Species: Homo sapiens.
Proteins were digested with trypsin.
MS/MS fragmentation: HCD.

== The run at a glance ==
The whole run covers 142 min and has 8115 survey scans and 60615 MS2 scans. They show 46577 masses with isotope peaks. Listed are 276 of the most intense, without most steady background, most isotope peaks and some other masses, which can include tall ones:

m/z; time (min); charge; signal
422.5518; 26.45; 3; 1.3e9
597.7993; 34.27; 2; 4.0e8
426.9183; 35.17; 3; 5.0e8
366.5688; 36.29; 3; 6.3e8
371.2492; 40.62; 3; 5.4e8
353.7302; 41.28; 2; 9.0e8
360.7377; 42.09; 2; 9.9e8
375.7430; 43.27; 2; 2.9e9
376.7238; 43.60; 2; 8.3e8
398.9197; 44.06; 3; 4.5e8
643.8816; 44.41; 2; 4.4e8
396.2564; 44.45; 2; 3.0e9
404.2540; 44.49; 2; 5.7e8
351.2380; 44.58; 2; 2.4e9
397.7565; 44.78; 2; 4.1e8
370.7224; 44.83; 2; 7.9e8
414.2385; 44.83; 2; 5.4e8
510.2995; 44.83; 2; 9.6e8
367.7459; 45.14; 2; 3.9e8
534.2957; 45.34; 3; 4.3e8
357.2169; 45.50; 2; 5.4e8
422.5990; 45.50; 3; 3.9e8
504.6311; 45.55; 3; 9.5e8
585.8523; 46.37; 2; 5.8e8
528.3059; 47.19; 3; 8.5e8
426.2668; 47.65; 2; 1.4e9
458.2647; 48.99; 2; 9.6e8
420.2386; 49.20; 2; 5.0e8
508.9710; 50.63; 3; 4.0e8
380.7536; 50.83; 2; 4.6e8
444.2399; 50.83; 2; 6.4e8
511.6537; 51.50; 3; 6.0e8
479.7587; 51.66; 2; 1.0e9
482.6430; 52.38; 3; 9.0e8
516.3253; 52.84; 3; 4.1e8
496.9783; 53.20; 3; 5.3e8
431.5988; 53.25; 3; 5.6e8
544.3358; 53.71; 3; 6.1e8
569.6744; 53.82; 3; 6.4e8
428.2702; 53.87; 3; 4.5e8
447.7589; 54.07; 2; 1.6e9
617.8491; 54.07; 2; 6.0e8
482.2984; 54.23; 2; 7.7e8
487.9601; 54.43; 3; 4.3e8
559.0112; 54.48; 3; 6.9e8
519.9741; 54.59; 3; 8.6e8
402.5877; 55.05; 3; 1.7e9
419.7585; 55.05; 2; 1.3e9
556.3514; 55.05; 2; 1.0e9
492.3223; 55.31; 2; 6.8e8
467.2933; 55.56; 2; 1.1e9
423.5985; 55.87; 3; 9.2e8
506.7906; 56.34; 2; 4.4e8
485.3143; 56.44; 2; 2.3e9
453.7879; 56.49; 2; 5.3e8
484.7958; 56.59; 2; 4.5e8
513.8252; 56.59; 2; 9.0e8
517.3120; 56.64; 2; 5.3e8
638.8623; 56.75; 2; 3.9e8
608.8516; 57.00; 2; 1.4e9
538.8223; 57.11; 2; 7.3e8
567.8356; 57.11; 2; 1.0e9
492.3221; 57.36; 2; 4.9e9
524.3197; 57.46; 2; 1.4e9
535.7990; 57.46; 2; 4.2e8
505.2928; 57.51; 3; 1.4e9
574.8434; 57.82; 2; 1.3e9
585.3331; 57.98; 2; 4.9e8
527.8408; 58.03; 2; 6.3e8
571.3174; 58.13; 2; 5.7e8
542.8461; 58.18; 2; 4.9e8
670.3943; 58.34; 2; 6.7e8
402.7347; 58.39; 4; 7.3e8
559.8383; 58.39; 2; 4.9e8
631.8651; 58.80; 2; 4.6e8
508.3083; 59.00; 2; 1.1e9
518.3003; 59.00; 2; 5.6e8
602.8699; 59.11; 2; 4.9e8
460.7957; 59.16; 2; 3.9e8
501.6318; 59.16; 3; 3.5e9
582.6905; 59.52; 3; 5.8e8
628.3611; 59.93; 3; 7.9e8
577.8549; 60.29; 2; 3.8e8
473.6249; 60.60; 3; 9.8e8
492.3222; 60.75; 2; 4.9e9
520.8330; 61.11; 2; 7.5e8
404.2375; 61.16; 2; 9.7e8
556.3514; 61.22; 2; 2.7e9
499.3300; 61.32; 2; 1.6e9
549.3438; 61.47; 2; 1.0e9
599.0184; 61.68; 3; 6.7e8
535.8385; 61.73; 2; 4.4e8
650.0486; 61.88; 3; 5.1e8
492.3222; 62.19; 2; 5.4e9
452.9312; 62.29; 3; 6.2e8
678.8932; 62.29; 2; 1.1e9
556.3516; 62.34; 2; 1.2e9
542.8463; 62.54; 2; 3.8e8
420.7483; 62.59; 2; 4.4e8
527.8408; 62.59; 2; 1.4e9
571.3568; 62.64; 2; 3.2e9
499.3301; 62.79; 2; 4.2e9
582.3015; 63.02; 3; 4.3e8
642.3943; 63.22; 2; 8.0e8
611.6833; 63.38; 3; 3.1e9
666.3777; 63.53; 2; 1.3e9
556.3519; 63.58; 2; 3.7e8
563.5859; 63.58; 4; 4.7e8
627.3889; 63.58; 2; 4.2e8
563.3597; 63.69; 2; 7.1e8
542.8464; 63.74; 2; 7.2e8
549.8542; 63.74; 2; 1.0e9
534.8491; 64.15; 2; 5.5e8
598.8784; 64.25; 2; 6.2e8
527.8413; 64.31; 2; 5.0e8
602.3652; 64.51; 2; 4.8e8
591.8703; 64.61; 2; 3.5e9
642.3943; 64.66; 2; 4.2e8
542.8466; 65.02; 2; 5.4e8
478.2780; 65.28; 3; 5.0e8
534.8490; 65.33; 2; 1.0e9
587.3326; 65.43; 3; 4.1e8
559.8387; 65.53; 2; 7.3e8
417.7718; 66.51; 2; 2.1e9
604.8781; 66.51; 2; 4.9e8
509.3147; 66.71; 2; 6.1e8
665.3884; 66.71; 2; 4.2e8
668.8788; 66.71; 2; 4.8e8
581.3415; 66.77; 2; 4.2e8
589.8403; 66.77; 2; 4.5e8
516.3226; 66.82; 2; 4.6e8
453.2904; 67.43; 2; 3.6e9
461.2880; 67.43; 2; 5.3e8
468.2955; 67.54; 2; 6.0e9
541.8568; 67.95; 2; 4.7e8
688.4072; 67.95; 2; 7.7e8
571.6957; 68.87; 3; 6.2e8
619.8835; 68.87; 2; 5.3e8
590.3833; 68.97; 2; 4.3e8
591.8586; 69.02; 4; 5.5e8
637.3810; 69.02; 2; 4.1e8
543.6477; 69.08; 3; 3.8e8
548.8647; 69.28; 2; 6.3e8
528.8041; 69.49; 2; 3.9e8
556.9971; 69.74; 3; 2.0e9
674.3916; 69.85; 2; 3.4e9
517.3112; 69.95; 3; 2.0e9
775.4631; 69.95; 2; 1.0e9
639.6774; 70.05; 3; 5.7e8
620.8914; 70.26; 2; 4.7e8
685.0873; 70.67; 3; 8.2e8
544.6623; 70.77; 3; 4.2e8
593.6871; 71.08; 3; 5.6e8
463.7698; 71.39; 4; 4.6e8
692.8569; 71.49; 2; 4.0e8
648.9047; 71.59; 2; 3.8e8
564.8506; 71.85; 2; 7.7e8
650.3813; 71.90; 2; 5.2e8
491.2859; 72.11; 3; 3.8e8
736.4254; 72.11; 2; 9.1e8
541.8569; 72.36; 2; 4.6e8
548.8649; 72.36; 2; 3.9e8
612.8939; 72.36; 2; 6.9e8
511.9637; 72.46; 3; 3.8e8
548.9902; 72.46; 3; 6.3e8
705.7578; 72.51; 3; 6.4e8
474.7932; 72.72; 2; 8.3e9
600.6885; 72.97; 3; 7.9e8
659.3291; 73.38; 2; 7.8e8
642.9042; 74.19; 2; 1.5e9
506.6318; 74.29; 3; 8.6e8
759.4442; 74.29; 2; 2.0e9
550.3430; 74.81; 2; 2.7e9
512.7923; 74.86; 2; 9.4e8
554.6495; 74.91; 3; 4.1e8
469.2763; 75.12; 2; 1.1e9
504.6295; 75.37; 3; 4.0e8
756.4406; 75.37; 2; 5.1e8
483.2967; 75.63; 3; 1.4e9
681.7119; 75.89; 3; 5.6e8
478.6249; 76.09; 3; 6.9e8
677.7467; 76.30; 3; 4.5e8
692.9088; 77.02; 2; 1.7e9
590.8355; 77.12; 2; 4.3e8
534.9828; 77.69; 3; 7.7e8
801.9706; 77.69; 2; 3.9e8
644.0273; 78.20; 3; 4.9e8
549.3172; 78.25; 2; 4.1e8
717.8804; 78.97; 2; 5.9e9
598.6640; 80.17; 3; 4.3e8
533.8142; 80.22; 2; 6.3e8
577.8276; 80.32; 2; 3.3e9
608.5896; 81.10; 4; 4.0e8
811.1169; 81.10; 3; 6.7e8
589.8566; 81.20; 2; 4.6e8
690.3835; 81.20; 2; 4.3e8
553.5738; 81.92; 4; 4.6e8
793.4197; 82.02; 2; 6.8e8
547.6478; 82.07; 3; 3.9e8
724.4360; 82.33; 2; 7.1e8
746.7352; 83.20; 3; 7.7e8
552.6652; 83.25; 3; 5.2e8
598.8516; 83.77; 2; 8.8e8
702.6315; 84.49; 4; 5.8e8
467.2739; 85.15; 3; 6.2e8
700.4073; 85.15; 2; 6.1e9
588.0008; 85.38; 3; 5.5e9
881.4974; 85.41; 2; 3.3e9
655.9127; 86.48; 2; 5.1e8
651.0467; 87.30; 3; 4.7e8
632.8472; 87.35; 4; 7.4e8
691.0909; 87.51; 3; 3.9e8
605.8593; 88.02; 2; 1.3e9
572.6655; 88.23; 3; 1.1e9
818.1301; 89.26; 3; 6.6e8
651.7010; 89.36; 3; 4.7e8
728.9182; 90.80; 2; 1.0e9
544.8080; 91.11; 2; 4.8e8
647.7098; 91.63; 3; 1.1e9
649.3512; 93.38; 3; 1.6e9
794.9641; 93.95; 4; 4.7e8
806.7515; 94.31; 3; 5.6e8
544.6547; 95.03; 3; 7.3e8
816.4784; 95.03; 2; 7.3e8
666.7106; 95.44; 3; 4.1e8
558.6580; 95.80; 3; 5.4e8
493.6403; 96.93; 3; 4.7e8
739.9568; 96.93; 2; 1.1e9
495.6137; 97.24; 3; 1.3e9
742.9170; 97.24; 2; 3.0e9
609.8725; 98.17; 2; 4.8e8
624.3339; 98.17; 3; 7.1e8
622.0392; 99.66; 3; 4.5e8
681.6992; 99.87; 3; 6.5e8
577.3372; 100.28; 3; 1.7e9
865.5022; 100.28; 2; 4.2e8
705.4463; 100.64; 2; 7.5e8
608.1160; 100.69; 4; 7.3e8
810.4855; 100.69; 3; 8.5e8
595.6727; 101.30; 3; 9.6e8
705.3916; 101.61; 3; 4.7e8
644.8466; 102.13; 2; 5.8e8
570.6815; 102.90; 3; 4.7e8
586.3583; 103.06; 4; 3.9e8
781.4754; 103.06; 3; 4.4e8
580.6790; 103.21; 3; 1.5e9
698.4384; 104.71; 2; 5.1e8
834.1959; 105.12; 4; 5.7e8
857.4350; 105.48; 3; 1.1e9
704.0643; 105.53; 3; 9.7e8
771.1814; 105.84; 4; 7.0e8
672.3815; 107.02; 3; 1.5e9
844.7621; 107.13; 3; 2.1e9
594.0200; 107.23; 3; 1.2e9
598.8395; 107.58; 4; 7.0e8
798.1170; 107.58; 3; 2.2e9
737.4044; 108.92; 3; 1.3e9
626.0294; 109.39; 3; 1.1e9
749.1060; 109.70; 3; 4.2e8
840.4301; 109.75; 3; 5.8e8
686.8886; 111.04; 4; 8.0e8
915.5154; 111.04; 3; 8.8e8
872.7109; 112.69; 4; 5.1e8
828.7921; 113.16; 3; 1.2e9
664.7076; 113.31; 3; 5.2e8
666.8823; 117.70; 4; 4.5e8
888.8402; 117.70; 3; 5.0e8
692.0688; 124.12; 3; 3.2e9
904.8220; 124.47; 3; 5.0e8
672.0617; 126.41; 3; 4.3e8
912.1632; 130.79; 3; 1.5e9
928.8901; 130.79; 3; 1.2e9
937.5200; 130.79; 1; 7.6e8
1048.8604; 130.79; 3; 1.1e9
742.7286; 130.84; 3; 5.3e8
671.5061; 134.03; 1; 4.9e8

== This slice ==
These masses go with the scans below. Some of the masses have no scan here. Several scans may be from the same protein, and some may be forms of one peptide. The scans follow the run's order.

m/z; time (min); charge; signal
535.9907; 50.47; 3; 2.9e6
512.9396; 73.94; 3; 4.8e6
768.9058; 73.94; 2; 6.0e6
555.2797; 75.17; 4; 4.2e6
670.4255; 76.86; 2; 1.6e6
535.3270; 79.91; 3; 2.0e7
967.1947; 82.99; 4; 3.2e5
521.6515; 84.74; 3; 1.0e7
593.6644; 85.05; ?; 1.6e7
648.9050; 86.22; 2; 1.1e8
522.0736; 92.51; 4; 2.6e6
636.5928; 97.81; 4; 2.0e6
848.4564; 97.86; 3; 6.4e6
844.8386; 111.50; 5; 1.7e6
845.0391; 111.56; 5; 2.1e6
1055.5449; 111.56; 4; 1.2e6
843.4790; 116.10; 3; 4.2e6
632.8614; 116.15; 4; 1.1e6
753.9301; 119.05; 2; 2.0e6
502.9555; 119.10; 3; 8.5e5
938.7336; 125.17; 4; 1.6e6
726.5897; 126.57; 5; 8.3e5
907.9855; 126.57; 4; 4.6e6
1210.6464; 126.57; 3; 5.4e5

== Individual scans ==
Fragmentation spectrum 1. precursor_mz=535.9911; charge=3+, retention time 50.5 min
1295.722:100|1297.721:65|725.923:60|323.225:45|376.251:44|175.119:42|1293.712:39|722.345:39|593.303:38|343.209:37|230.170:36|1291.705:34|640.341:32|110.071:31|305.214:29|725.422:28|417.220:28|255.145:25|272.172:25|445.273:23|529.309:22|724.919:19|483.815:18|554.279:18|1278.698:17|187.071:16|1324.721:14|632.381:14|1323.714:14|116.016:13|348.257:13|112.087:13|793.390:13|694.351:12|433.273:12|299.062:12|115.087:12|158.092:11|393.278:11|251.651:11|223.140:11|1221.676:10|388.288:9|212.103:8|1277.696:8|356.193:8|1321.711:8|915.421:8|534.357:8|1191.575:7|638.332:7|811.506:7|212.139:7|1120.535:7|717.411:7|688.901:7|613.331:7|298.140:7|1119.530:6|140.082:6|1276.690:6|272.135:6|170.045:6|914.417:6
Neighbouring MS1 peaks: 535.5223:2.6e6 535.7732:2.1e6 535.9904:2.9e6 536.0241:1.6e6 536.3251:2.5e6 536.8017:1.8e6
Candidate: [TMTpro]-QTK[TMTpro]PAEAPR, probability 99%
Protein: Protein RRP5 homolog (PDCD11, Q14690)
Annotation: 112.087 is imm R-NH3 | 158.092 is y1-NH3 | 175.119 is y1 | 255.145 is y2-NH3 | 272.172 is y2 | 305.214 is tag ion | 343.209 is y3 | 433.273 is b1 | 483.815 is b3(2+) | 632.381 is b6(2+) | 640.341 is y6

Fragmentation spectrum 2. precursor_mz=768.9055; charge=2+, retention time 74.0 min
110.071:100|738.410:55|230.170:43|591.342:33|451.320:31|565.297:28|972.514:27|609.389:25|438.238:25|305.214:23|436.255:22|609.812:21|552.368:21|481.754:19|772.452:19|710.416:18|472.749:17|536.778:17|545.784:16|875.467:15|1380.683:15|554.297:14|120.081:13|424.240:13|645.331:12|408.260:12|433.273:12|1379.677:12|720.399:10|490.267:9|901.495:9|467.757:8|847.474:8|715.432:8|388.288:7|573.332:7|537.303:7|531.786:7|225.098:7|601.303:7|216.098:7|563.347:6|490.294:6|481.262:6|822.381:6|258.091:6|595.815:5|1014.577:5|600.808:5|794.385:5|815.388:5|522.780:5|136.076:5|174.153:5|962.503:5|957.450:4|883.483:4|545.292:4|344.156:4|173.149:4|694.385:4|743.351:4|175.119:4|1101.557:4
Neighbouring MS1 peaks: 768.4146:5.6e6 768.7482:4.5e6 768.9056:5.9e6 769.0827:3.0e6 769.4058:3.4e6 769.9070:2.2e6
Candidate: [TMTpro]-MEPC[Carbamidomethyl]YTK[TMTpro], probability 99%
Protein: Protein Niban 1 (NIBAN1, Q9BZQ8)
Annotation: 136.076 is imm Y | 305.214 is tag ion | 408.260 is a1 | 436.255 is b1 | 438.238 is y4(2+) | 451.320 is y1 | 537.303 is a2 | 552.368 is y2 | 565.297 is b2 | 715.432 is y3 | 794.385 is a4 | 822.381 is b4 | 875.467 is y4 | 972.514 is y5 | 1101.557 is y6
Probable second peptide in the scan: [TMTpro]-QGTFHSQQALEYGTK[TMTpro], 3+, precursor 768.41. Ions: 490.294 is b2 | 591.342 is b3 | 609.389 is y3 | 738.410 is b4 | 772.452 is y4 | 901.495 is y5 | 962.503 is b6 | 1014.577 is y6

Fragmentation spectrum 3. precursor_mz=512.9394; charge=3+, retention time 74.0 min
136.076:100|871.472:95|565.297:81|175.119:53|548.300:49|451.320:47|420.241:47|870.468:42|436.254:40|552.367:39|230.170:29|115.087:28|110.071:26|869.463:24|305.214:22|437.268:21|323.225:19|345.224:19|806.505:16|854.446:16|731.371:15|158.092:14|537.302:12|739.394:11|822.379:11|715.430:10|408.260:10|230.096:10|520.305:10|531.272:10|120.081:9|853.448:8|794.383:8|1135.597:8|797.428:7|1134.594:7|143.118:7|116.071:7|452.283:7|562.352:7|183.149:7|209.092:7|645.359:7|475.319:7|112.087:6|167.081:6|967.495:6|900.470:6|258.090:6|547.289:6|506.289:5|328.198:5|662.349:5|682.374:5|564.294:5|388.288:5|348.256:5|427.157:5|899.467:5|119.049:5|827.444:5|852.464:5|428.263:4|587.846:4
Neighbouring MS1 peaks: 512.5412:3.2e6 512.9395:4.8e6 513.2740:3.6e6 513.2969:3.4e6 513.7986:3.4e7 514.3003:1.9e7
The same neutral mass as scan 2, in a different charge state and at about the same time. The peaks in common include scan 2's b1, b2, b4, y1, y2 and y3.
Candidate: [TMTpro]-MEPC[Carbamidomethyl]YTK[TMTpro], probability 98%
Protein: Protein Niban 1 (NIBAN1, Q9BZQ8)
Annotation: 136.076 is imm Y | 305.214 is tag ion | 408.260 is a1 | 436.254 is b1 | 451.320 is y1 | 537.302 is a2 | 547.289 is b2-H2O | 552.367 is y2 | 565.297 is b2 | 662.349 is b3 | 715.430 is y3 | 794.383 is a4 | 822.379 is b4

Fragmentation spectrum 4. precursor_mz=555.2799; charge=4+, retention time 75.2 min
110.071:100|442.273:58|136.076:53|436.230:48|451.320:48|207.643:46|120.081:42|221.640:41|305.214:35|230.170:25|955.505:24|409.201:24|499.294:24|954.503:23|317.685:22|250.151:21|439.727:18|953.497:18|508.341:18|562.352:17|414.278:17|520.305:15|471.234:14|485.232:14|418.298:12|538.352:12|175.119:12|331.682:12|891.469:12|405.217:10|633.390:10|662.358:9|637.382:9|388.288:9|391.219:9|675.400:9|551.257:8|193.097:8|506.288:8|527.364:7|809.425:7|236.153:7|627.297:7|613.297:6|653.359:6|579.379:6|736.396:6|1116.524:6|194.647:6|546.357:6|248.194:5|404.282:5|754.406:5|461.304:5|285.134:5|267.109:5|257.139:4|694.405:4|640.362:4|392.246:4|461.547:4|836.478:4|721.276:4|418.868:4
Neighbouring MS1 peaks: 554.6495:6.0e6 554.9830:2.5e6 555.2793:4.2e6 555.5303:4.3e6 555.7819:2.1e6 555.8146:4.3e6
Candidate: [TMTpro]-HGYFC[Carbamidomethyl]FHEAADQK[TMTpro], probability 99%
Protein: Protein Niban 1 (NIBAN1, Q9BZQ8)
Annotation: 110.071 is imm H | 120.081 is imm F | 136.076 is imm Y | 221.640 is b1(2+) | 250.151 is b2(2+) | 257.139 is internal FH-CO | 267.109 is internal HE | 285.134 is internal FH | 305.214 is tag ion | 331.682 is b3(2+) | 405.217 is b4(2+) | 414.278 is a1 | 442.273 is b1 | 451.320 is y1 | 461.547 is b8(3+) | 485.232 is b5(2+) | 499.294 is b2 | 562.352 is y2-NH3 | 579.379 is y2 | 627.297 is b7(2+) | 662.358 is b3 | 694.405 is y3 | 809.425 is b4 | 836.478 is y5 | 1116.524 is b6

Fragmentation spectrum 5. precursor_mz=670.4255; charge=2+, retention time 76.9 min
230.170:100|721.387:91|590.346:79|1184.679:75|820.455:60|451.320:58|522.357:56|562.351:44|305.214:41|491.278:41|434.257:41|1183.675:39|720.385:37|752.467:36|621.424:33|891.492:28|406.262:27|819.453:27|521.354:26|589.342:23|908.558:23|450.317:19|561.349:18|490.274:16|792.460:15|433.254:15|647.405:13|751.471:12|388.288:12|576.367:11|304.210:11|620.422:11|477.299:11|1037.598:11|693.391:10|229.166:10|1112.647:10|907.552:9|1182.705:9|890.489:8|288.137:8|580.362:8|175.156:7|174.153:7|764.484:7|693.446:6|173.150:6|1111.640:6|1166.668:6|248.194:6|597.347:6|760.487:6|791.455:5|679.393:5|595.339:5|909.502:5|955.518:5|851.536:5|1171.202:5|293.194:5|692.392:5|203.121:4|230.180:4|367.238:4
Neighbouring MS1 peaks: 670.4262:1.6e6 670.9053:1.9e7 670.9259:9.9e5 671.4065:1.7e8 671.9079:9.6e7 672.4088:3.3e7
Candidate: [TMTpro]-TAVAIEK[TMTpro], probability 90%
Protein: Protein Niban 1 (NIBAN1, Q9BZQ8)
Annotation: 305.214 is tag ion | 406.262 is b1 | 451.320 is y1 | 477.299 is b2 | 562.351 is y2-H2O | 576.367 is b3 | 580.362 is y2 | 647.405 is b4 | 693.446 is y3 | 760.487 is b5 | 764.484 is y4
Probable second peptide in the scan: [TMTpro]-EGVMVAK[TMTpro], 2+, precursor 671.41. Ions: 491.278 is b2 | 522.357 is y2 | 590.346 is b3 | 621.424 is y3 | 721.387 is b4 | 752.467 is y4 | 820.455 is b5 | 851.536 is y5 | 891.492 is b6 | 908.558 is y6

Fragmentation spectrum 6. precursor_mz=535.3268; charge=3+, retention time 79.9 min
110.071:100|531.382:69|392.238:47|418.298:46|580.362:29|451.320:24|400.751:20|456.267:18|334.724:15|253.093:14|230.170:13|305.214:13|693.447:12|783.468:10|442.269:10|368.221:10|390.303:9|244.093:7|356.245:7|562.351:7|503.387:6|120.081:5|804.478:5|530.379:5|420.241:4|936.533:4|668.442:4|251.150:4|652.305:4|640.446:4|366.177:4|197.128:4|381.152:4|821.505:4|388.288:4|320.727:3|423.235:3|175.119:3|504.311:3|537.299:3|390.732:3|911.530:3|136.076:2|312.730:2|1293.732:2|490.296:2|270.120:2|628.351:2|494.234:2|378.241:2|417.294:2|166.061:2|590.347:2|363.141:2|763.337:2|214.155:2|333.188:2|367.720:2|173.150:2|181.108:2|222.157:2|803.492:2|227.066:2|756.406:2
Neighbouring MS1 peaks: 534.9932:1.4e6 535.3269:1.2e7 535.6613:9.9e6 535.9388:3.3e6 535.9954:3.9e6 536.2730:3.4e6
Candidate: [TMTpro]-LLHDQIEK[TMTpro], probability 99%
Protein: Nucleoprotein TPR (TPR, P12270)
Annotation: 110.071 is imm H | 244.093 is internal DQ | 251.150 is internal LH | 253.093 is internal HD | 305.214 is tag ion | 334.724 is b3(2+) | 366.177 is internal LHD | 381.152 is internal HDQ | 390.303 is a1 | 392.238 is b4(2+) | 418.298 is b1 | 451.320 is y1 | 456.267 is b5(2+) | 494.234 is internal LHDQ | 503.387 is a2 | 531.382 is b2 | 537.299 is y6(2+) | 562.351 is y2-H2O | 580.362 is y2 | 640.446 is a3 | 668.442 is b3 | 693.447 is y3 | 783.468 is b4 | 803.492 is y4-H2O | 804.478 is y4-NH3 | 821.505 is y4 | 911.530 is b5 | 936.533 is y5

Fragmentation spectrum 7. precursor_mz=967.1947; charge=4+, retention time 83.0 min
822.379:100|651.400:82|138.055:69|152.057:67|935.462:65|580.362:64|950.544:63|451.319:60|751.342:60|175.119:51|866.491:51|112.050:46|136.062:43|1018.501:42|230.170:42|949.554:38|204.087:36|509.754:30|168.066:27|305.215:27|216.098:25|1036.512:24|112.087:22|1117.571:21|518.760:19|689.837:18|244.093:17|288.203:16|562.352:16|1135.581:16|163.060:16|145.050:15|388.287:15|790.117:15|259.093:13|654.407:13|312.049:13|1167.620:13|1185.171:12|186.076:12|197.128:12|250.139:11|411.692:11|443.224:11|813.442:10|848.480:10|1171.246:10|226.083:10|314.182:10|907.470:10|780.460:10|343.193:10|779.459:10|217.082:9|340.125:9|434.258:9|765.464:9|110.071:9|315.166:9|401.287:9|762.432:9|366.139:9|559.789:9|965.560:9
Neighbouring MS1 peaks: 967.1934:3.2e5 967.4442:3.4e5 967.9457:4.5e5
Candidate: [TMTpro]-ESDDALTVNEETSEENNQMEESDVSQAEK[TMTpro], probability 90%
Protein: Serine/threonine-protein phosphatase 4 regulatory subunit 2 (PPP4R2, Q9NY27)
Annotation: 216.098 is internal SQ | 217.082 is internal SE | 226.083 is internal NE-H2O | 244.093 is internal NE | 259.093 is internal EE | 305.215 is tag ion | 315.166 is internal TVN | 434.258 is b1 | 451.319 is y1 | 562.352 is y2-H2O | 580.362 is y2 | 651.400 is y3 | 751.342 is b4 | 762.432 is y4-NH3 | 779.459 is y4 | 822.379 is b5 | 848.480 is y5-H2O | 866.491 is y5 | 907.470 is a6 | 935.462 is b6 | 965.560 is y6 | 1018.501 is b7-H2O | 1036.512 is b7 | 1117.571 is b8-H2O | 1135.581 is b8 | 1167.620 is y8

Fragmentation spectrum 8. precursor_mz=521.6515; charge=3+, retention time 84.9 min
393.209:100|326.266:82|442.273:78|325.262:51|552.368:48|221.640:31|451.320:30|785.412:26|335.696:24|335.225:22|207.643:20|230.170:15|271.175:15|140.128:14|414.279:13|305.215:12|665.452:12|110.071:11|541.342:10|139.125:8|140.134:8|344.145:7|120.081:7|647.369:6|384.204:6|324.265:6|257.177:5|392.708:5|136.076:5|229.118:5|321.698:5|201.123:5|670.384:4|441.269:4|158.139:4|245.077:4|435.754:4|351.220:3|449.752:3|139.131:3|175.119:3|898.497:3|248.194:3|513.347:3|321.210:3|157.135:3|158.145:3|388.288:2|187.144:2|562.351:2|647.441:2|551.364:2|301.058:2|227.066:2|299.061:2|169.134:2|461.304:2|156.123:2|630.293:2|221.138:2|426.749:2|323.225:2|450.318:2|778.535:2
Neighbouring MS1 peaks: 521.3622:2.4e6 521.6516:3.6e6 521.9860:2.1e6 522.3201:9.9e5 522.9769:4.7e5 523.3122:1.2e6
Candidate: [TMTpro]-HVEDLLTK[TMTpro], probability 99%
Protein: Nucleoprotein TPR (TPR, P12270)
Annotation: 110.071 is imm H | 201.123 is internal VE-CO | 221.640 is b1(2+) | 227.066 is internal ED-H2O | 229.118 is internal VE | 245.077 is internal ED | 271.175 is b2(2+) | 305.215 is tag ion | 335.696 is b3(2+) | 344.145 is internal VED | 384.204 is b4-H2O(2+) | 393.209 is b4(2+) | 414.279 is a1 | 442.273 is b1 | 449.752 is b5(2+) | 451.320 is y1 | 513.347 is a2 | 541.342 is b2 | 552.368 is y2 | 647.441 is y3-H2O | 665.452 is y3 | 670.384 is b3 | 778.535 is y4 | 785.412 is b4 | 898.497 is b5

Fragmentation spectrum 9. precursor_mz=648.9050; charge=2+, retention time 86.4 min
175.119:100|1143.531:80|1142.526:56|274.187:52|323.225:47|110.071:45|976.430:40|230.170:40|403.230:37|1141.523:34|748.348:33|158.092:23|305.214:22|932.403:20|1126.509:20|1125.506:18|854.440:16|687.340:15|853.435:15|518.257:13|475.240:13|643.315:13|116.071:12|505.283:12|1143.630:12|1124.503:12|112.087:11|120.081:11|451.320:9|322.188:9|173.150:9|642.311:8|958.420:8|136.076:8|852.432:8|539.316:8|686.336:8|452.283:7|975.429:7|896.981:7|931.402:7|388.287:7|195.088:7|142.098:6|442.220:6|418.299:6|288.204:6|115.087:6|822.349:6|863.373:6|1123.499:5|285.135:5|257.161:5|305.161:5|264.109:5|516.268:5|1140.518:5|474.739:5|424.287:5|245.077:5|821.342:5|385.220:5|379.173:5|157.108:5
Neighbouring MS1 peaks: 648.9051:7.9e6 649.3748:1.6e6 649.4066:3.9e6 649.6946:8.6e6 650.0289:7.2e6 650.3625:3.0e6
Candidate: no confident match

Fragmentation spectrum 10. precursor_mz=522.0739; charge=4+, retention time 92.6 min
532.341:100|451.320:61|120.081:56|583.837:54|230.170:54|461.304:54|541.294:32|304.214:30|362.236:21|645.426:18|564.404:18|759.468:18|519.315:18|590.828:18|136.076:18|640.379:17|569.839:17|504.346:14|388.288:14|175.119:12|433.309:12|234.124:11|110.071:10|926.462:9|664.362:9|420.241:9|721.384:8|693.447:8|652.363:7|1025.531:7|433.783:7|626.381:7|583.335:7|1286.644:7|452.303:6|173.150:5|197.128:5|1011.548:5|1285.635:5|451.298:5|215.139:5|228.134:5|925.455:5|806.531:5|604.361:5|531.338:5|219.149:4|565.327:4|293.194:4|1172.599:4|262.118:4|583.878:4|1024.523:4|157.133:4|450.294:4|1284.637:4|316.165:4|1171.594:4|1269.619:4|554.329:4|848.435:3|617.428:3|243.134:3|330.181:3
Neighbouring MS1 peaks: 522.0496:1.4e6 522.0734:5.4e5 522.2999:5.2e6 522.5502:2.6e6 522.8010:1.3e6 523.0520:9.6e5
Candidate: [TMTpro]-EK[TMTpro]GNEILELK[TMTpro], probability 99%
Protein: Nucleoprotein TPR (TPR, P12270)
Annotation: 433.309 is y1-H2O | 433.783 is b2(2+) | 451.320 is y1 | 519.315 is b4(2+) | 564.404 is y2 | 583.837 is b5(2+) | 640.379 is b6(2+) | 693.447 is y3 | 806.531 is y4

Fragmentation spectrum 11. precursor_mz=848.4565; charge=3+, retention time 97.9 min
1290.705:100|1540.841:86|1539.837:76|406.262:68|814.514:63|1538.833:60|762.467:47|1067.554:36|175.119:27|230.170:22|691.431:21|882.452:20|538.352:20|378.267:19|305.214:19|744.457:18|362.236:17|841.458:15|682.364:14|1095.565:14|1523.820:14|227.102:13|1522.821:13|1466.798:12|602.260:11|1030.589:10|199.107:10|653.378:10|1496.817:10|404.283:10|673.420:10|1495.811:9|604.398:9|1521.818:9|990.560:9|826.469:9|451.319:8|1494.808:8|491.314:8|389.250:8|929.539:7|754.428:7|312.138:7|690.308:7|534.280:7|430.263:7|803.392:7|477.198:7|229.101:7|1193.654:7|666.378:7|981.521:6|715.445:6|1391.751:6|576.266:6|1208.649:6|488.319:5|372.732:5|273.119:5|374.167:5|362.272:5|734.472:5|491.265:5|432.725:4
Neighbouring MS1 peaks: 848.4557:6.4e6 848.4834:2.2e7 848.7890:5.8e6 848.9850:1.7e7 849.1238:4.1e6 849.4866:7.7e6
Candidate: [TMTpro]-VSLSAPMTTNGLPESTDSK[TMTpro], probability 99%
Protein: Serine/threonine-protein phosphatase 4 regulatory subunit 2 (PPP4R2, Q9NY27)
Annotation: 273.119 is internal TNG | 305.214 is tag ion | 374.167 is internal TTNG | 404.283 is b1 | 451.319 is y1 | 491.314 is b2 | 534.280 is y7(2+) | 538.352 is y2 | 602.260 is internal PMTTNG | 604.398 is b3 | 653.378 is y3 | 673.420 is b4-H2O | 691.431 is b4 | 734.472 is a5 | 744.457 is b5-H2O | 754.428 is y4 | 762.467 is b5 | 841.458 is y5 | 990.560 is b7 | 1067.554 is y7
Probable second peptide in the scan: [TMTpro]-TPYTDVNIVTIR, 2+, precursor 848.48. Ions: 175.119 is y1 | 389.250 is y3 | 488.319 is y4 | 666.378 is b3 | 715.445 is y6 | 814.514 is y7 | 882.452 is b5 | 929.539 is y8 | 981.521 is b6 | 1030.589 is y9 | 1095.565 is b7 | 1193.654 is y10 | 1208.649 is b8 | 1290.705 is y11

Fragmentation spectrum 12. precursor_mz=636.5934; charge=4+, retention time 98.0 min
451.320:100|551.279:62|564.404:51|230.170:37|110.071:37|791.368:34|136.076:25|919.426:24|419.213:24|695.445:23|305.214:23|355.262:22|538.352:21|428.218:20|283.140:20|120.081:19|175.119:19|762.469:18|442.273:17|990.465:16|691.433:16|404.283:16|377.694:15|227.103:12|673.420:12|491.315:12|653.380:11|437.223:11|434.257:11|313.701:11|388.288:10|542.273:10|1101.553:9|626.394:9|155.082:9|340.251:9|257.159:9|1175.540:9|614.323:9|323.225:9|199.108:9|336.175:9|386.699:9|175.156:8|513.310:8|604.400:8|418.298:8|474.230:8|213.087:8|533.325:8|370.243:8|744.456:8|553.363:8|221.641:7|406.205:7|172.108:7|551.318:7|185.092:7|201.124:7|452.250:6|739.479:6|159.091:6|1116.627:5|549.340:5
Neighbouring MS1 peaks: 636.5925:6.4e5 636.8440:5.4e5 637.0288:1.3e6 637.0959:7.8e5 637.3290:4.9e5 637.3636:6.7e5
Same neutral mass as scan 11, at another charge and at about the same time. The peaks in common include that scan's b1, b2, b3, b4, b5, y1, y2 and y3.
Candidate: [TMTpro]-VSLSAPMTTNGLPESTDSK[TMTpro], probability 90%
Protein: Serine/threonine-protein phosphatase 4 regulatory subunit 2 (PPP4R2, Q9NY27)
Annotation: 305.214 is tag ion | 404.283 is b1 | 451.320 is y1 | 491.315 is b2 | 538.352 is y2 | 604.400 is b3 | 653.380 is y3 | 673.420 is b4-H2O | 691.433 is b4 | 744.456 is b5-H2O | 762.469 is b5

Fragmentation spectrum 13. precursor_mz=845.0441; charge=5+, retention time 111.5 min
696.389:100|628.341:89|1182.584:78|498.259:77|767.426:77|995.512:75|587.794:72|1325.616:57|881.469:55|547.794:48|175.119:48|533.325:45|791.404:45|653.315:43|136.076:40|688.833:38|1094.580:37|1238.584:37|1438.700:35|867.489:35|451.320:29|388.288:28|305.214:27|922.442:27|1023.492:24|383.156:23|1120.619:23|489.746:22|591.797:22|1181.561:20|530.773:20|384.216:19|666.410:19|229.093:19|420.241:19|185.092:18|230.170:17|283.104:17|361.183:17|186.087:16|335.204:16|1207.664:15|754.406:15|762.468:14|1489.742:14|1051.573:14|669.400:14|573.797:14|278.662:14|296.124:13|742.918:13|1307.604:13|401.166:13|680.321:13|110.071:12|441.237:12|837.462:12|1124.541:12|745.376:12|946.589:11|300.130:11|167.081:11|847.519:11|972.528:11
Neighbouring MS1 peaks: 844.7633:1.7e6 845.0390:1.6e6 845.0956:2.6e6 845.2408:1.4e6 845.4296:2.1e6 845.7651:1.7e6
Candidate: [TMTpro]-HNLFEDNMALPSESVSSLTDLK[TMTpro]PPTGSNQASPAR at M+2, probability 90%
Protein: Protein Niban 1 (NIBAN1, Q9BZQ8)
Annotation: 110.071 is imm H | 175.119 is y1 | 278.662 is b2(2+) | 305.214 is tag ion | 335.204 is b3(2+) | 401.166 is internal PSES | 530.773 is b6(2+) | 587.794 is b7(2+) | 591.797 is y12(2+) | 653.315 is b8(2+) | 669.400 is b3 | 680.321 is b9-NH3(2+) | 688.833 is b9(2+) | 745.376 is b10(2+) | 762.468 is internal TDLK[TMTpro] | 972.528 is y16(2+) | 1182.584 is y12 | 1489.742 is b10

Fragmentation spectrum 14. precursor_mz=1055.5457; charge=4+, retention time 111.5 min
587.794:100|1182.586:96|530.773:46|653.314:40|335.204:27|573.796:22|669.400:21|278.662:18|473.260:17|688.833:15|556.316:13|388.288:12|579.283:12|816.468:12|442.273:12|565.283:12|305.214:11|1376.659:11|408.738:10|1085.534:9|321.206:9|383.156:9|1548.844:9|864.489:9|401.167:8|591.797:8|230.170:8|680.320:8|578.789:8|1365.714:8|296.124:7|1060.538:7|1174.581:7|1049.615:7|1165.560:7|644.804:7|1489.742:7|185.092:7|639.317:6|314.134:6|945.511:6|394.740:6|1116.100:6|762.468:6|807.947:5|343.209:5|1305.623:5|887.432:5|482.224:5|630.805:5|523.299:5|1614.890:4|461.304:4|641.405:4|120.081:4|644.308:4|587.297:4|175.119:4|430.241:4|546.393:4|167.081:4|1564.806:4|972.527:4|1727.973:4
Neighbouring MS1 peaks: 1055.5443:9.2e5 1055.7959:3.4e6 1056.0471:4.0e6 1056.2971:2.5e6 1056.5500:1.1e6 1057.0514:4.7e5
Candidate: [TMTpro]-HNLFEDNMALPSESVSSLTDLK[TMTpro]PPTGSNQASPAR, probability 99%
Protein: Protein Niban 1 (NIBAN1, Q9BZQ8)
Annotation: 120.081 is imm F | 167.081 is internal PS-H2O | 175.119 is y1 | 185.092 is internal PS | 278.662 is b2(2+) | 296.124 is internal PSE-H2O | 305.214 is tag ion | 314.134 is internal PSE | 335.204 is b3(2+) | 343.209 is y3 | 401.167 is internal PSES | 408.738 is b4(2+) | 430.241 is y4 | 442.273 is b1 | 473.260 is b5(2+) | 530.773 is b6(2+) | 546.393 is internal LK[TMTpro] | 556.316 is b2 | 578.789 is b7-H2O(2+) | 579.283 is b7-NH3(2+) | 587.794 is b7(2+) | 591.797 is y12(2+) | 641.405 is a3 | 644.308 is b8-H2O(2+) | 644.804 is b8-NH3(2+) | 653.314 is b8(2+) | 669.400 is b3 | 680.320 is b9-NH3(2+) | 688.833 is b9(2+) | 762.468 is internal TDLK[TMTpro] | 807.947 is y13(2+) | 816.468 is b4 | 864.489 is y14(2+) | 887.432 is y9 | 945.511 is b5 | 972.527 is y16(2+) | 1060.538 is b6 | 1085.534 is y11 | 1116.100 is y19(2+) | 1165.560 is y12-NH3 | 1174.581 is b7 | 1182.586 is y12 | 1305.623 is b8 | 1365.714 is y24(2+) | 1376.659 is b9 | 1489.742 is b10 | 1614.890 is y13 | 1727.973 is y14

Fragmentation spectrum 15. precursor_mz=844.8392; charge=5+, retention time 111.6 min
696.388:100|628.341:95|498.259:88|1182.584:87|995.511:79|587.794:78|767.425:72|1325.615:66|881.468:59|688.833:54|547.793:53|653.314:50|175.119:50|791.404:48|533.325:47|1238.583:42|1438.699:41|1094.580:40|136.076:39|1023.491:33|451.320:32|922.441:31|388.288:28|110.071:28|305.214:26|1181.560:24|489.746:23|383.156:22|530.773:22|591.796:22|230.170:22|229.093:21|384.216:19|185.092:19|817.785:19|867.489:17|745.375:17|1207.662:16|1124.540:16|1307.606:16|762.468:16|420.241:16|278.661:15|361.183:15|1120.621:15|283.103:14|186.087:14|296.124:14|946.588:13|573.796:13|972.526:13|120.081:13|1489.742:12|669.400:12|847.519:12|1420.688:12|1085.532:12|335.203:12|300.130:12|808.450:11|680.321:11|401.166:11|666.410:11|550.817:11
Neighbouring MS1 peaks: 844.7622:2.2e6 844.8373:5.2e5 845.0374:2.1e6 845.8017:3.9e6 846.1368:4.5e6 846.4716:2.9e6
Candidate: [TMTpro]-HNLFEDNMALPSESVSSLTDLK[TMTpro]PPTGSNQASPAR at M+1, probability 90%
Protein: Protein Niban 1 (NIBAN1, Q9BZQ8)
Annotation: 110.071 is imm H | 120.081 is imm F | 175.119 is y1 | 278.661 is b2(2+) | 305.214 is tag ion | 335.203 is b3(2+) | 401.166 is internal PSES | 530.773 is b6(2+) | 587.794 is b7(2+) | 591.796 is y12(2+) | 653.314 is b8(2+) | 669.400 is b3 | 680.321 is b9-NH3(2+) | 688.833 is b9(2+) | 745.375 is b10(2+) | 762.468 is internal TDLK[TMTpro] | 972.526 is y16(2+) | 1085.532 is y11 | 1182.584 is y12 | 1489.742 is b10

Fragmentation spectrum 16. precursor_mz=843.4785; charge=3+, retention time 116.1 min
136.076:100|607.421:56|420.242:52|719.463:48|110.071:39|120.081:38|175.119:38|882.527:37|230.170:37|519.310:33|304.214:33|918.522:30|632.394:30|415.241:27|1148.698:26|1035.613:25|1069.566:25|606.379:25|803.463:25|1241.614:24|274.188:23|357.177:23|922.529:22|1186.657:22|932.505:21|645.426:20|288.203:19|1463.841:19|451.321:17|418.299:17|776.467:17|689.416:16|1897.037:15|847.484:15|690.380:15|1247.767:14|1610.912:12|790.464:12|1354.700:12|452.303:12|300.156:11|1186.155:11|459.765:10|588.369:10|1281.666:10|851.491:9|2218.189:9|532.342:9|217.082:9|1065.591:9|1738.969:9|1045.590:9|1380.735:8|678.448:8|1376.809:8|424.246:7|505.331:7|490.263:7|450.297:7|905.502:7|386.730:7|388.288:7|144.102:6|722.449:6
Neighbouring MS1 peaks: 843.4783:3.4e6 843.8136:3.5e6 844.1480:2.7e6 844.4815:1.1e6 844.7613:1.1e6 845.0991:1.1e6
Candidate: [TMTpro]-DVLGTGAFSEVILAEDK[TMTpro]R, probability 99%
Protein: Calcium/calmodulin-dependent protein kinase type 1 (CAMK1, Q14012)
Annotation: 120.081 is imm F | 175.119 is y1 | 217.082 is internal SE | 304.214 is y2(2+) | 420.242 is b1 | 519.310 is b2 | 607.421 is y2 | 632.394 is b3 | 689.416 is b4 | 722.449 is y3 | 790.464 is b5 | 847.484 is b6 | 851.491 is y4 | 905.502 is y5-NH3 | 918.522 is b7 | 922.529 is y5 | 1035.613 is y6 | 1065.591 is b8 | 1148.698 is y7 | 1247.767 is y8 | 1281.666 is b10 | 1376.809 is y9 | 1380.735 is b11 | 1463.841 is y10 | 1610.912 is y11 | 1738.969 is y13 | 1897.037 is y15
Probable second peptide in the scan: [TMTpro]-ISTLYYQLGDHELSLSEVR, 3+, precursor 843.12. Ions: 274.188 is y2 | 490.263 is y4 | 505.331 is b2 | 606.379 is b3 | 690.380 is y6 | 719.463 is b4 | 803.463 is y7 | 882.527 is b5 | 932.505 is y8 | 1045.590 is b6 | 1069.566 is y9 | 1241.614 is y11 | 1354.700 is y12

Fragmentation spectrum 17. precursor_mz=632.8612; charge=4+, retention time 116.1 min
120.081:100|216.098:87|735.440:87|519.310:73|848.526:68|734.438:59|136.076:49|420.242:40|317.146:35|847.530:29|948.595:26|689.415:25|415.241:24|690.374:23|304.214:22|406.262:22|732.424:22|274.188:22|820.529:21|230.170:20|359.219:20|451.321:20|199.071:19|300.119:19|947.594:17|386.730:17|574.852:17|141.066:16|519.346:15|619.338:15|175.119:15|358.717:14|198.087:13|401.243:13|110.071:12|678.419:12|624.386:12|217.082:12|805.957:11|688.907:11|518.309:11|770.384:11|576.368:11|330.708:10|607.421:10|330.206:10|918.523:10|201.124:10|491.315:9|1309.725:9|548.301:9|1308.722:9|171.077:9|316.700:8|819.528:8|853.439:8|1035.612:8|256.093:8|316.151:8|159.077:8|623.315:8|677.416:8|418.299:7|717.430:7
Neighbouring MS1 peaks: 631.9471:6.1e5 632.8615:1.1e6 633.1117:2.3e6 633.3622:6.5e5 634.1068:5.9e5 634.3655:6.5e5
The same neutral mass as scan 16, at another charge and at about the same time. The peaks in common include that scan's b1, b2, b4, b7, y1, y2, y2(2+) and y6.
Candidate: [TMTpro]-DVLGTGAFSEVILAEDK[TMTpro]R, probability 99%
Protein: Calcium/calmodulin-dependent protein kinase type 1 (CAMK1, Q14012)
Annotation: 120.081 is imm F | 175.119 is y1 | 198.087 is internal GTG-H2O | 216.098 is internal GTG | 304.214 is y2(2+) | 316.151 is internal SEV | 420.242 is b1 | 491.315 is a2 | 518.309 is y6(2+) | 519.310 is b2 | 574.852 is y7(2+) | 607.421 is y2 | 624.386 is y8(2+) | 688.907 is y9(2+) | 689.415 is b4 | 732.424 is y10(2+) | 805.957 is y11(2+) | 918.523 is b7 | 1035.612 is y6

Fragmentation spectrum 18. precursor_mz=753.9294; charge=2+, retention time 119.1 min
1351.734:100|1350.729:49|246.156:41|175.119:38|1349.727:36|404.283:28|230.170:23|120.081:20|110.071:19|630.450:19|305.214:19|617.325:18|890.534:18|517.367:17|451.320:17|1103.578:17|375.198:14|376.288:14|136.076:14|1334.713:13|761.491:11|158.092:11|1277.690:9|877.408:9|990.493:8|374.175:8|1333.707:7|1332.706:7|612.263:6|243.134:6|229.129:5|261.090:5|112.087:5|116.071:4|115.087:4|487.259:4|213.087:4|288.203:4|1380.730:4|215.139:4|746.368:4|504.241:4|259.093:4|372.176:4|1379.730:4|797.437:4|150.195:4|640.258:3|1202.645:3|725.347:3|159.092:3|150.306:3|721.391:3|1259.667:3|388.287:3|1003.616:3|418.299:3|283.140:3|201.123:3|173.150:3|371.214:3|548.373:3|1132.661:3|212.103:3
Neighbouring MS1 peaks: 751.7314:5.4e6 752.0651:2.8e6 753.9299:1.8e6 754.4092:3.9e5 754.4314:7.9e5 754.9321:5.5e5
Candidate: [TMTpro]-VLLMELEEAR, probability 99%
Protein: Nucleoprotein TPR (TPR, P12270)
Annotation: 112.087 is imm R-NH3 | 158.092 is y1-NH3 | 175.119 is y1 | 229.129 is y2-NH3 | 246.156 is y2 | 305.214 is tag ion | 372.176 is internal ELE | 374.175 is internal LME | 375.198 is y3 | 376.288 is a1 | 404.283 is b1 | 487.259 is internal LLME | 504.241 is y4 | 517.367 is b2 | 617.325 is y5 | 630.450 is b3 | 746.368 is y6 | 761.491 is b4 | 877.408 is y7 | 890.534 is b5 | 990.493 is y8 | 1003.616 is b6 | 1103.578 is y9 | 1132.661 is b7

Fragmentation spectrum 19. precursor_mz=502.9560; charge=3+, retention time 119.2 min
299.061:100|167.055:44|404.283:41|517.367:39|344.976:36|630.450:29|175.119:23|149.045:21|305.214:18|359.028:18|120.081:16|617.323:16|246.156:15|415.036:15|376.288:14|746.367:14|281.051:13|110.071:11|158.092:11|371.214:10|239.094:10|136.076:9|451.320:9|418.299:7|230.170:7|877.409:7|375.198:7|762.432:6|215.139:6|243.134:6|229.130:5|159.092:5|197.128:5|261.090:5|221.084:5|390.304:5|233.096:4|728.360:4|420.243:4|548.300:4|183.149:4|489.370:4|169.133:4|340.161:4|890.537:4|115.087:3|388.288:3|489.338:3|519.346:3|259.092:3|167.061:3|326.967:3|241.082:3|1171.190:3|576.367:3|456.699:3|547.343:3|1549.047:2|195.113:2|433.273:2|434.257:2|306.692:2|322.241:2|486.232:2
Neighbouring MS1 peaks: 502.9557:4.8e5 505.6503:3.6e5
Same neutral mass as scan 18, in a different charge state and at about the same time. Recurring here: scan 18's b3, b5, y1, y2, y3, y5, y6 and y7.
Candidate: [TMTpro]-VLLMELEEAR, probability 99%
Protein: Nucleoprotein TPR (TPR, P12270)
Annotation: 158.092 is y1-NH3 | 175.119 is y1 | 229.130 is y2-NH3 | 246.156 is y2 | 305.214 is tag ion | 375.198 is y3 | 376.288 is a1 | 404.283 is b1 | 486.232 is y4-H2O | 489.370 is a2 | 517.367 is b2 | 617.323 is y5 | 630.450 is b3 | 728.360 is y6-H2O | 746.367 is y6 | 877.409 is y7 | 890.537 is b5

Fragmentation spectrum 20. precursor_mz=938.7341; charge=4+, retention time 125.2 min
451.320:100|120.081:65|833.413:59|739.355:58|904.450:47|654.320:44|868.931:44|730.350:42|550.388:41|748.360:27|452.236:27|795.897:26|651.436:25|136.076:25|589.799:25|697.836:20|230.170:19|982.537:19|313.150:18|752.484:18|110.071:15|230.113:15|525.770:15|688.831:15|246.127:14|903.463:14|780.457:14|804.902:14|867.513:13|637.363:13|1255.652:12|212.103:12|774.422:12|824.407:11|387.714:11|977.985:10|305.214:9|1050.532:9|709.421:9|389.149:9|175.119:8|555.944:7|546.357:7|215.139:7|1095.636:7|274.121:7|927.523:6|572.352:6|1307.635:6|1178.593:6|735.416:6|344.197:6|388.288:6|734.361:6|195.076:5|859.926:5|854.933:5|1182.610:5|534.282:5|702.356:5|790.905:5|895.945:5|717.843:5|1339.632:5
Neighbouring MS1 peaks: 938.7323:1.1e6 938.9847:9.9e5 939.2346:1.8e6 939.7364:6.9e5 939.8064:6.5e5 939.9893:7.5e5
Candidate: [TMTpro]-GQFHEFQESTIGAAFLTQTVC[Carbamidomethyl]LDDTTVK[TMTpro], probability 99%
Protein: Ras-related protein Rab-5A (RAB5A, P20339)
Annotation: 110.071 is imm H | 120.081 is imm F | 212.103 is internal TQ-H2O | 215.139 is internal TI | 230.113 is internal TQ | 246.127 is internal C[Carbamidomethyl]L-CO | 274.121 is internal C[Carbamidomethyl]L | 305.214 is tag ion | 387.714 is b4(2+) | 389.149 is internal C[Carbamidomethyl]LD | 451.320 is y1 | 452.236 is b5(2+) | 525.770 is b6(2+) | 550.388 is y2 | 589.799 is b7(2+) | 637.363 is b3 | 651.436 is y3 | 654.320 is b8(2+) | 688.831 is b9-H2O(2+) | 697.836 is b9(2+) | 739.355 is b10-H2O(2+) | 748.360 is b10(2+) | 752.484 is y4 | 774.422 is b4 | 795.897 is b11-H2O(2+) | 804.902 is b11(2+) | 824.407 is b12-H2O(2+) | 833.413 is b12(2+) | 859.926 is b13-H2O(2+) | 867.513 is y5 | 868.931 is b13(2+) | 895.945 is b14-NH3(2+) | 903.463 is b5 | 904.450 is b14(2+) | 977.985 is b15(2+) | 982.537 is y6 | 1050.532 is b6 | 1178.593 is b7 | 1255.652 is y8 | 1307.635 is b8

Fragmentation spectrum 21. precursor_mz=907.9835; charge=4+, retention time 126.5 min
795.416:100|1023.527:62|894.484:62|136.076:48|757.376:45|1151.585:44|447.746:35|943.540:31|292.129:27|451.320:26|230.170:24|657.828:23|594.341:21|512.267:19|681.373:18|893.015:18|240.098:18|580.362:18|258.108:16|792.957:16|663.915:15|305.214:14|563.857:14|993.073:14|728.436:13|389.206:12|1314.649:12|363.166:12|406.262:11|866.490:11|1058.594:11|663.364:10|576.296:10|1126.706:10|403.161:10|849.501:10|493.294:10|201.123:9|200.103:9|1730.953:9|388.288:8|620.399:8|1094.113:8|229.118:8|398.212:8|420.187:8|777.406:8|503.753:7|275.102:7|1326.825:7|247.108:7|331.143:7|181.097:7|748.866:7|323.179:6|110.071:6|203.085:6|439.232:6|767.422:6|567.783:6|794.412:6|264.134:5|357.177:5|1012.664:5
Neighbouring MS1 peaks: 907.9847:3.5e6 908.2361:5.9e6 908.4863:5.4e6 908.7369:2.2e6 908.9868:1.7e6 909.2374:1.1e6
Candidate: [TMTpro]-TSTSNVEQYQAMVTSLEESLNK[TMTpro]EK[TMTpro], probability 99%
Protein: Nucleoprotein TPR (TPR, P12270)
Annotation: 136.076 is imm Y | 200.103 is internal QA | 201.123 is internal VT | 203.085 is internal AM | 229.118 is internal VE | 240.098 is internal EQ-H2O | 258.108 is internal EQ | 264.134 is internal QY-CO | 292.129 is internal QY | 305.214 is tag ion | 331.143 is internal QAM | 357.177 is internal VEQ | 363.166 is internal YQA | 406.262 is b1 | 420.187 is internal QYQ | 451.320 is y1 | 493.294 is b2 | 563.857 is y4(2+) | 580.362 is y2 | 594.341 is b3 | 620.399 is y5(2+) | 663.364 is b4-H2O | 663.915 is y6(2+) | 681.373 is b4 | 728.436 is y7(2+) | 767.422 is a5 | 777.406 is b5-H2O | 792.957 is y8(2+) | 795.416 is b5 | 849.501 is y9(2+) | 866.490 is a6 | 893.015 is y10(2+) | 894.484 is b6 | 943.540 is y11(2+) | 993.073 is y12(2+) | 1012.664 is y3 | 1023.527 is b7 | 1058.594 is y13(2+) | 1094.113 is y14(2+) | 1126.706 is y4 | 1151.585 is b8 | 1314.649 is b9 | 1326.825 is y6

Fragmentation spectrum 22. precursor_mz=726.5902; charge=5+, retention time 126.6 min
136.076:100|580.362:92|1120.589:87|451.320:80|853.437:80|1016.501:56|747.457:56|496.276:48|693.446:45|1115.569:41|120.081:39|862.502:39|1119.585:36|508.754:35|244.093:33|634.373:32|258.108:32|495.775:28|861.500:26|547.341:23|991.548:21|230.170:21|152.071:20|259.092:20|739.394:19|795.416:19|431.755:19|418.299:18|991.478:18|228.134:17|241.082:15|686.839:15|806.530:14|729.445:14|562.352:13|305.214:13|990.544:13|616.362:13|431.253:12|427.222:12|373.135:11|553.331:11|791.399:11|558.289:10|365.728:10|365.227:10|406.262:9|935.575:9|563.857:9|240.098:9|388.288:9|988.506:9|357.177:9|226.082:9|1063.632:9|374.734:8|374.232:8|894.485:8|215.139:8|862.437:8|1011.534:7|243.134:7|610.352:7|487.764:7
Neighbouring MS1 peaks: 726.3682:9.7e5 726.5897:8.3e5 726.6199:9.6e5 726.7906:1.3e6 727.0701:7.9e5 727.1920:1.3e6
The same neutral mass as scan 21, in a different charge state and at about the same time. Shared peaks include scan 21's b1, b5, b6, y1, y2 and y4(2+).
Candidate: [TMTpro]-TSTSNVEQYQAMVTSLEESLNK[TMTpro]EK[TMTpro], probability 90%
Protein: Nucleoprotein TPR (TPR, P12270)
Annotation: 136.076 is imm Y | 305.214 is tag ion | 357.177 is internal VEQ | 406.262 is b1 | 451.320 is y1 | 562.352 is y2-H2O | 563.857 is y4(2+) | 580.362 is y2 | 795.416 is b5 | 894.485 is b6

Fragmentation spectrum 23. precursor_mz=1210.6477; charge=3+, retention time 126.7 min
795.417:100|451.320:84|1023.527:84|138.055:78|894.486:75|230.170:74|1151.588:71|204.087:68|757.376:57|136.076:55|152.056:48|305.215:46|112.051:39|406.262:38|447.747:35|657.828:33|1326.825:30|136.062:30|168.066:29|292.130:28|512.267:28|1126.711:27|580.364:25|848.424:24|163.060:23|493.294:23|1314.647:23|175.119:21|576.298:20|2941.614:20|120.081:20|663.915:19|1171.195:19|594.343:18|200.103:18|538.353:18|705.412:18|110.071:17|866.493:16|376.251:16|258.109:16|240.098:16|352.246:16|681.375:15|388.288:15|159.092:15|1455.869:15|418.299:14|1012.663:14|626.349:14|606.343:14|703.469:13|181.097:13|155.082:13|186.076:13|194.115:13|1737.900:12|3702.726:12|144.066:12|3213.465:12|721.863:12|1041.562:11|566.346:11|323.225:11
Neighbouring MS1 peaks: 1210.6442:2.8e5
Candidate: [TMTpro]-TSTSNVEQYQAMVTSLEESLNK[TMTpro]EK[TMTpro] at M+1, probability 99%
Protein: Nucleoprotein TPR (TPR, P12270)
Annotation: 136.076 is imm Y | 305.215 is tag ion | 406.262 is b1 | 451.320 is y1 | 493.294 is b2 | 566.346 is a3 | 580.364 is y2 | 594.343 is b3 | 663.915 is y6(2+) | 681.375 is b4 | 795.417 is b5 | 866.493 is a6 | 894.486 is b6 | 1012.663 is y3 | 1023.527 is b7 | 1126.711 is y4 | 1151.588 is b8 | 1314.647 is b9 | 1326.825 is y6 | 1455.869 is y7

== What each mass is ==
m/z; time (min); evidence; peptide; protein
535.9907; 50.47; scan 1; [TMTpro]-QTK[TMTpro]PAEAPR; PDCD11
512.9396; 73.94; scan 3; [TMTpro]-MEPC[Carbamidomethyl]YTK[TMTpro]; NIBAN1
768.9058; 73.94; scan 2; [TMTpro]-MEPC[Carbamidomethyl]YTK[TMTpro]; NIBAN1
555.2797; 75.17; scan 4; [TMTpro]-HGYFC[Carbamidomethyl]FHEAADQK[TMTpro]; NIBAN1
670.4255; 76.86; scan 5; [TMTpro]-TAVAIEK[TMTpro]; NIBAN1
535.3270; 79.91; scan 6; [TMTpro]-LLHDQIEK[TMTpro]; TPR
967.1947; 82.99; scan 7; [TMTpro]-ESDDALTVNEETSEENNQMEESDVSQAEK[TMTpro]; PPP4R2
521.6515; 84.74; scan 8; [TMTpro]-HVEDLLTK[TMTpro]; TPR
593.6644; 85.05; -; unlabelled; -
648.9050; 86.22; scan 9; unlabelled; -
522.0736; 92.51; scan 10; [TMTpro]-EK[TMTpro]GNEILELK[TMTpro]; TPR
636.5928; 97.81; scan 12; [TMTpro]-VSLSAPMTTNGLPESTDSK[TMTpro]; PPP4R2
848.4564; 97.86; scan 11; [TMTpro]-VSLSAPMTTNGLPESTDSK[TMTpro]; PPP4R2
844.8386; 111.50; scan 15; [TMTpro]-HNLFEDNMALPSESVSSLTDLK[TMTpro]PPTGSNQASPAR at M+1; NIBAN1
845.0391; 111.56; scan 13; [TMTpro]-HNLFEDNMALPSESVSSLTDLK[TMTpro]PPTGSNQASPAR at M+2; NIBAN1
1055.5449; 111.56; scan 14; [TMTpro]-HNLFEDNMALPSESVSSLTDLK[TMTpro]PPTGSNQASPAR; NIBAN1
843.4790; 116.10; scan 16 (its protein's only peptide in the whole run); [TMTpro]-DVLGTGAFSEVILAEDK[TMTpro]R; CAMK1 (rests on one peptide)
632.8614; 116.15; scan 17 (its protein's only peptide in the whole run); [TMTpro]-DVLGTGAFSEVILAEDK[TMTpro]R; CAMK1 (rests on one peptide)
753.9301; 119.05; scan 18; [TMTpro]-VLLMELEEAR; TPR
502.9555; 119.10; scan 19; [TMTpro]-VLLMELEEAR; TPR
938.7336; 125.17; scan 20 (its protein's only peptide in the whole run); [TMTpro]-GQFHEFQESTIGAAFLTQTVC[Carbamidomethyl]LDDTTVK[TMTpro]; RAB5A (rests on one peptide)
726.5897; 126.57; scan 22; [TMTpro]-TSTSNVEQYQAMVTSLEESLNK[TMTpro]EK[TMTpro]; TPR
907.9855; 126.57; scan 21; [TMTpro]-TSTSNVEQYQAMVTSLEESLNK[TMTpro]EK[TMTpro]; TPR
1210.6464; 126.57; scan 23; [TMTpro]-TSTSNVEQYQAMVTSLEESLNK[TMTpro]EK[TMTpro] at M+1; TPR

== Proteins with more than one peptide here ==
- Scans 2, 3, 4, 5, 13, 14 and 15: 4 peptides of Protein Niban 1 (NIBAN1, Q9BZQ8). These scans cover residues 173-185, 406-412, 469-475 and 566-599 of its 928 residues.
- Scans 6, 8, 10, 18, 19, 21, 22 and 23: 5 peptides of Nucleoprotein TPR (TPR, P12270). These scans cover residues 214-223, 253-260, 502-511, 957-980 and 1158-1165 of its 2363 residues.
- Scans 7, 11 and 12: 2 peptides of Serine/threonine-protein phosphatase 4 regulatory subunit 2 (PPP4R2, Q9NY27). These scans cover residues 182-200 and 328-356 of its 417 residues.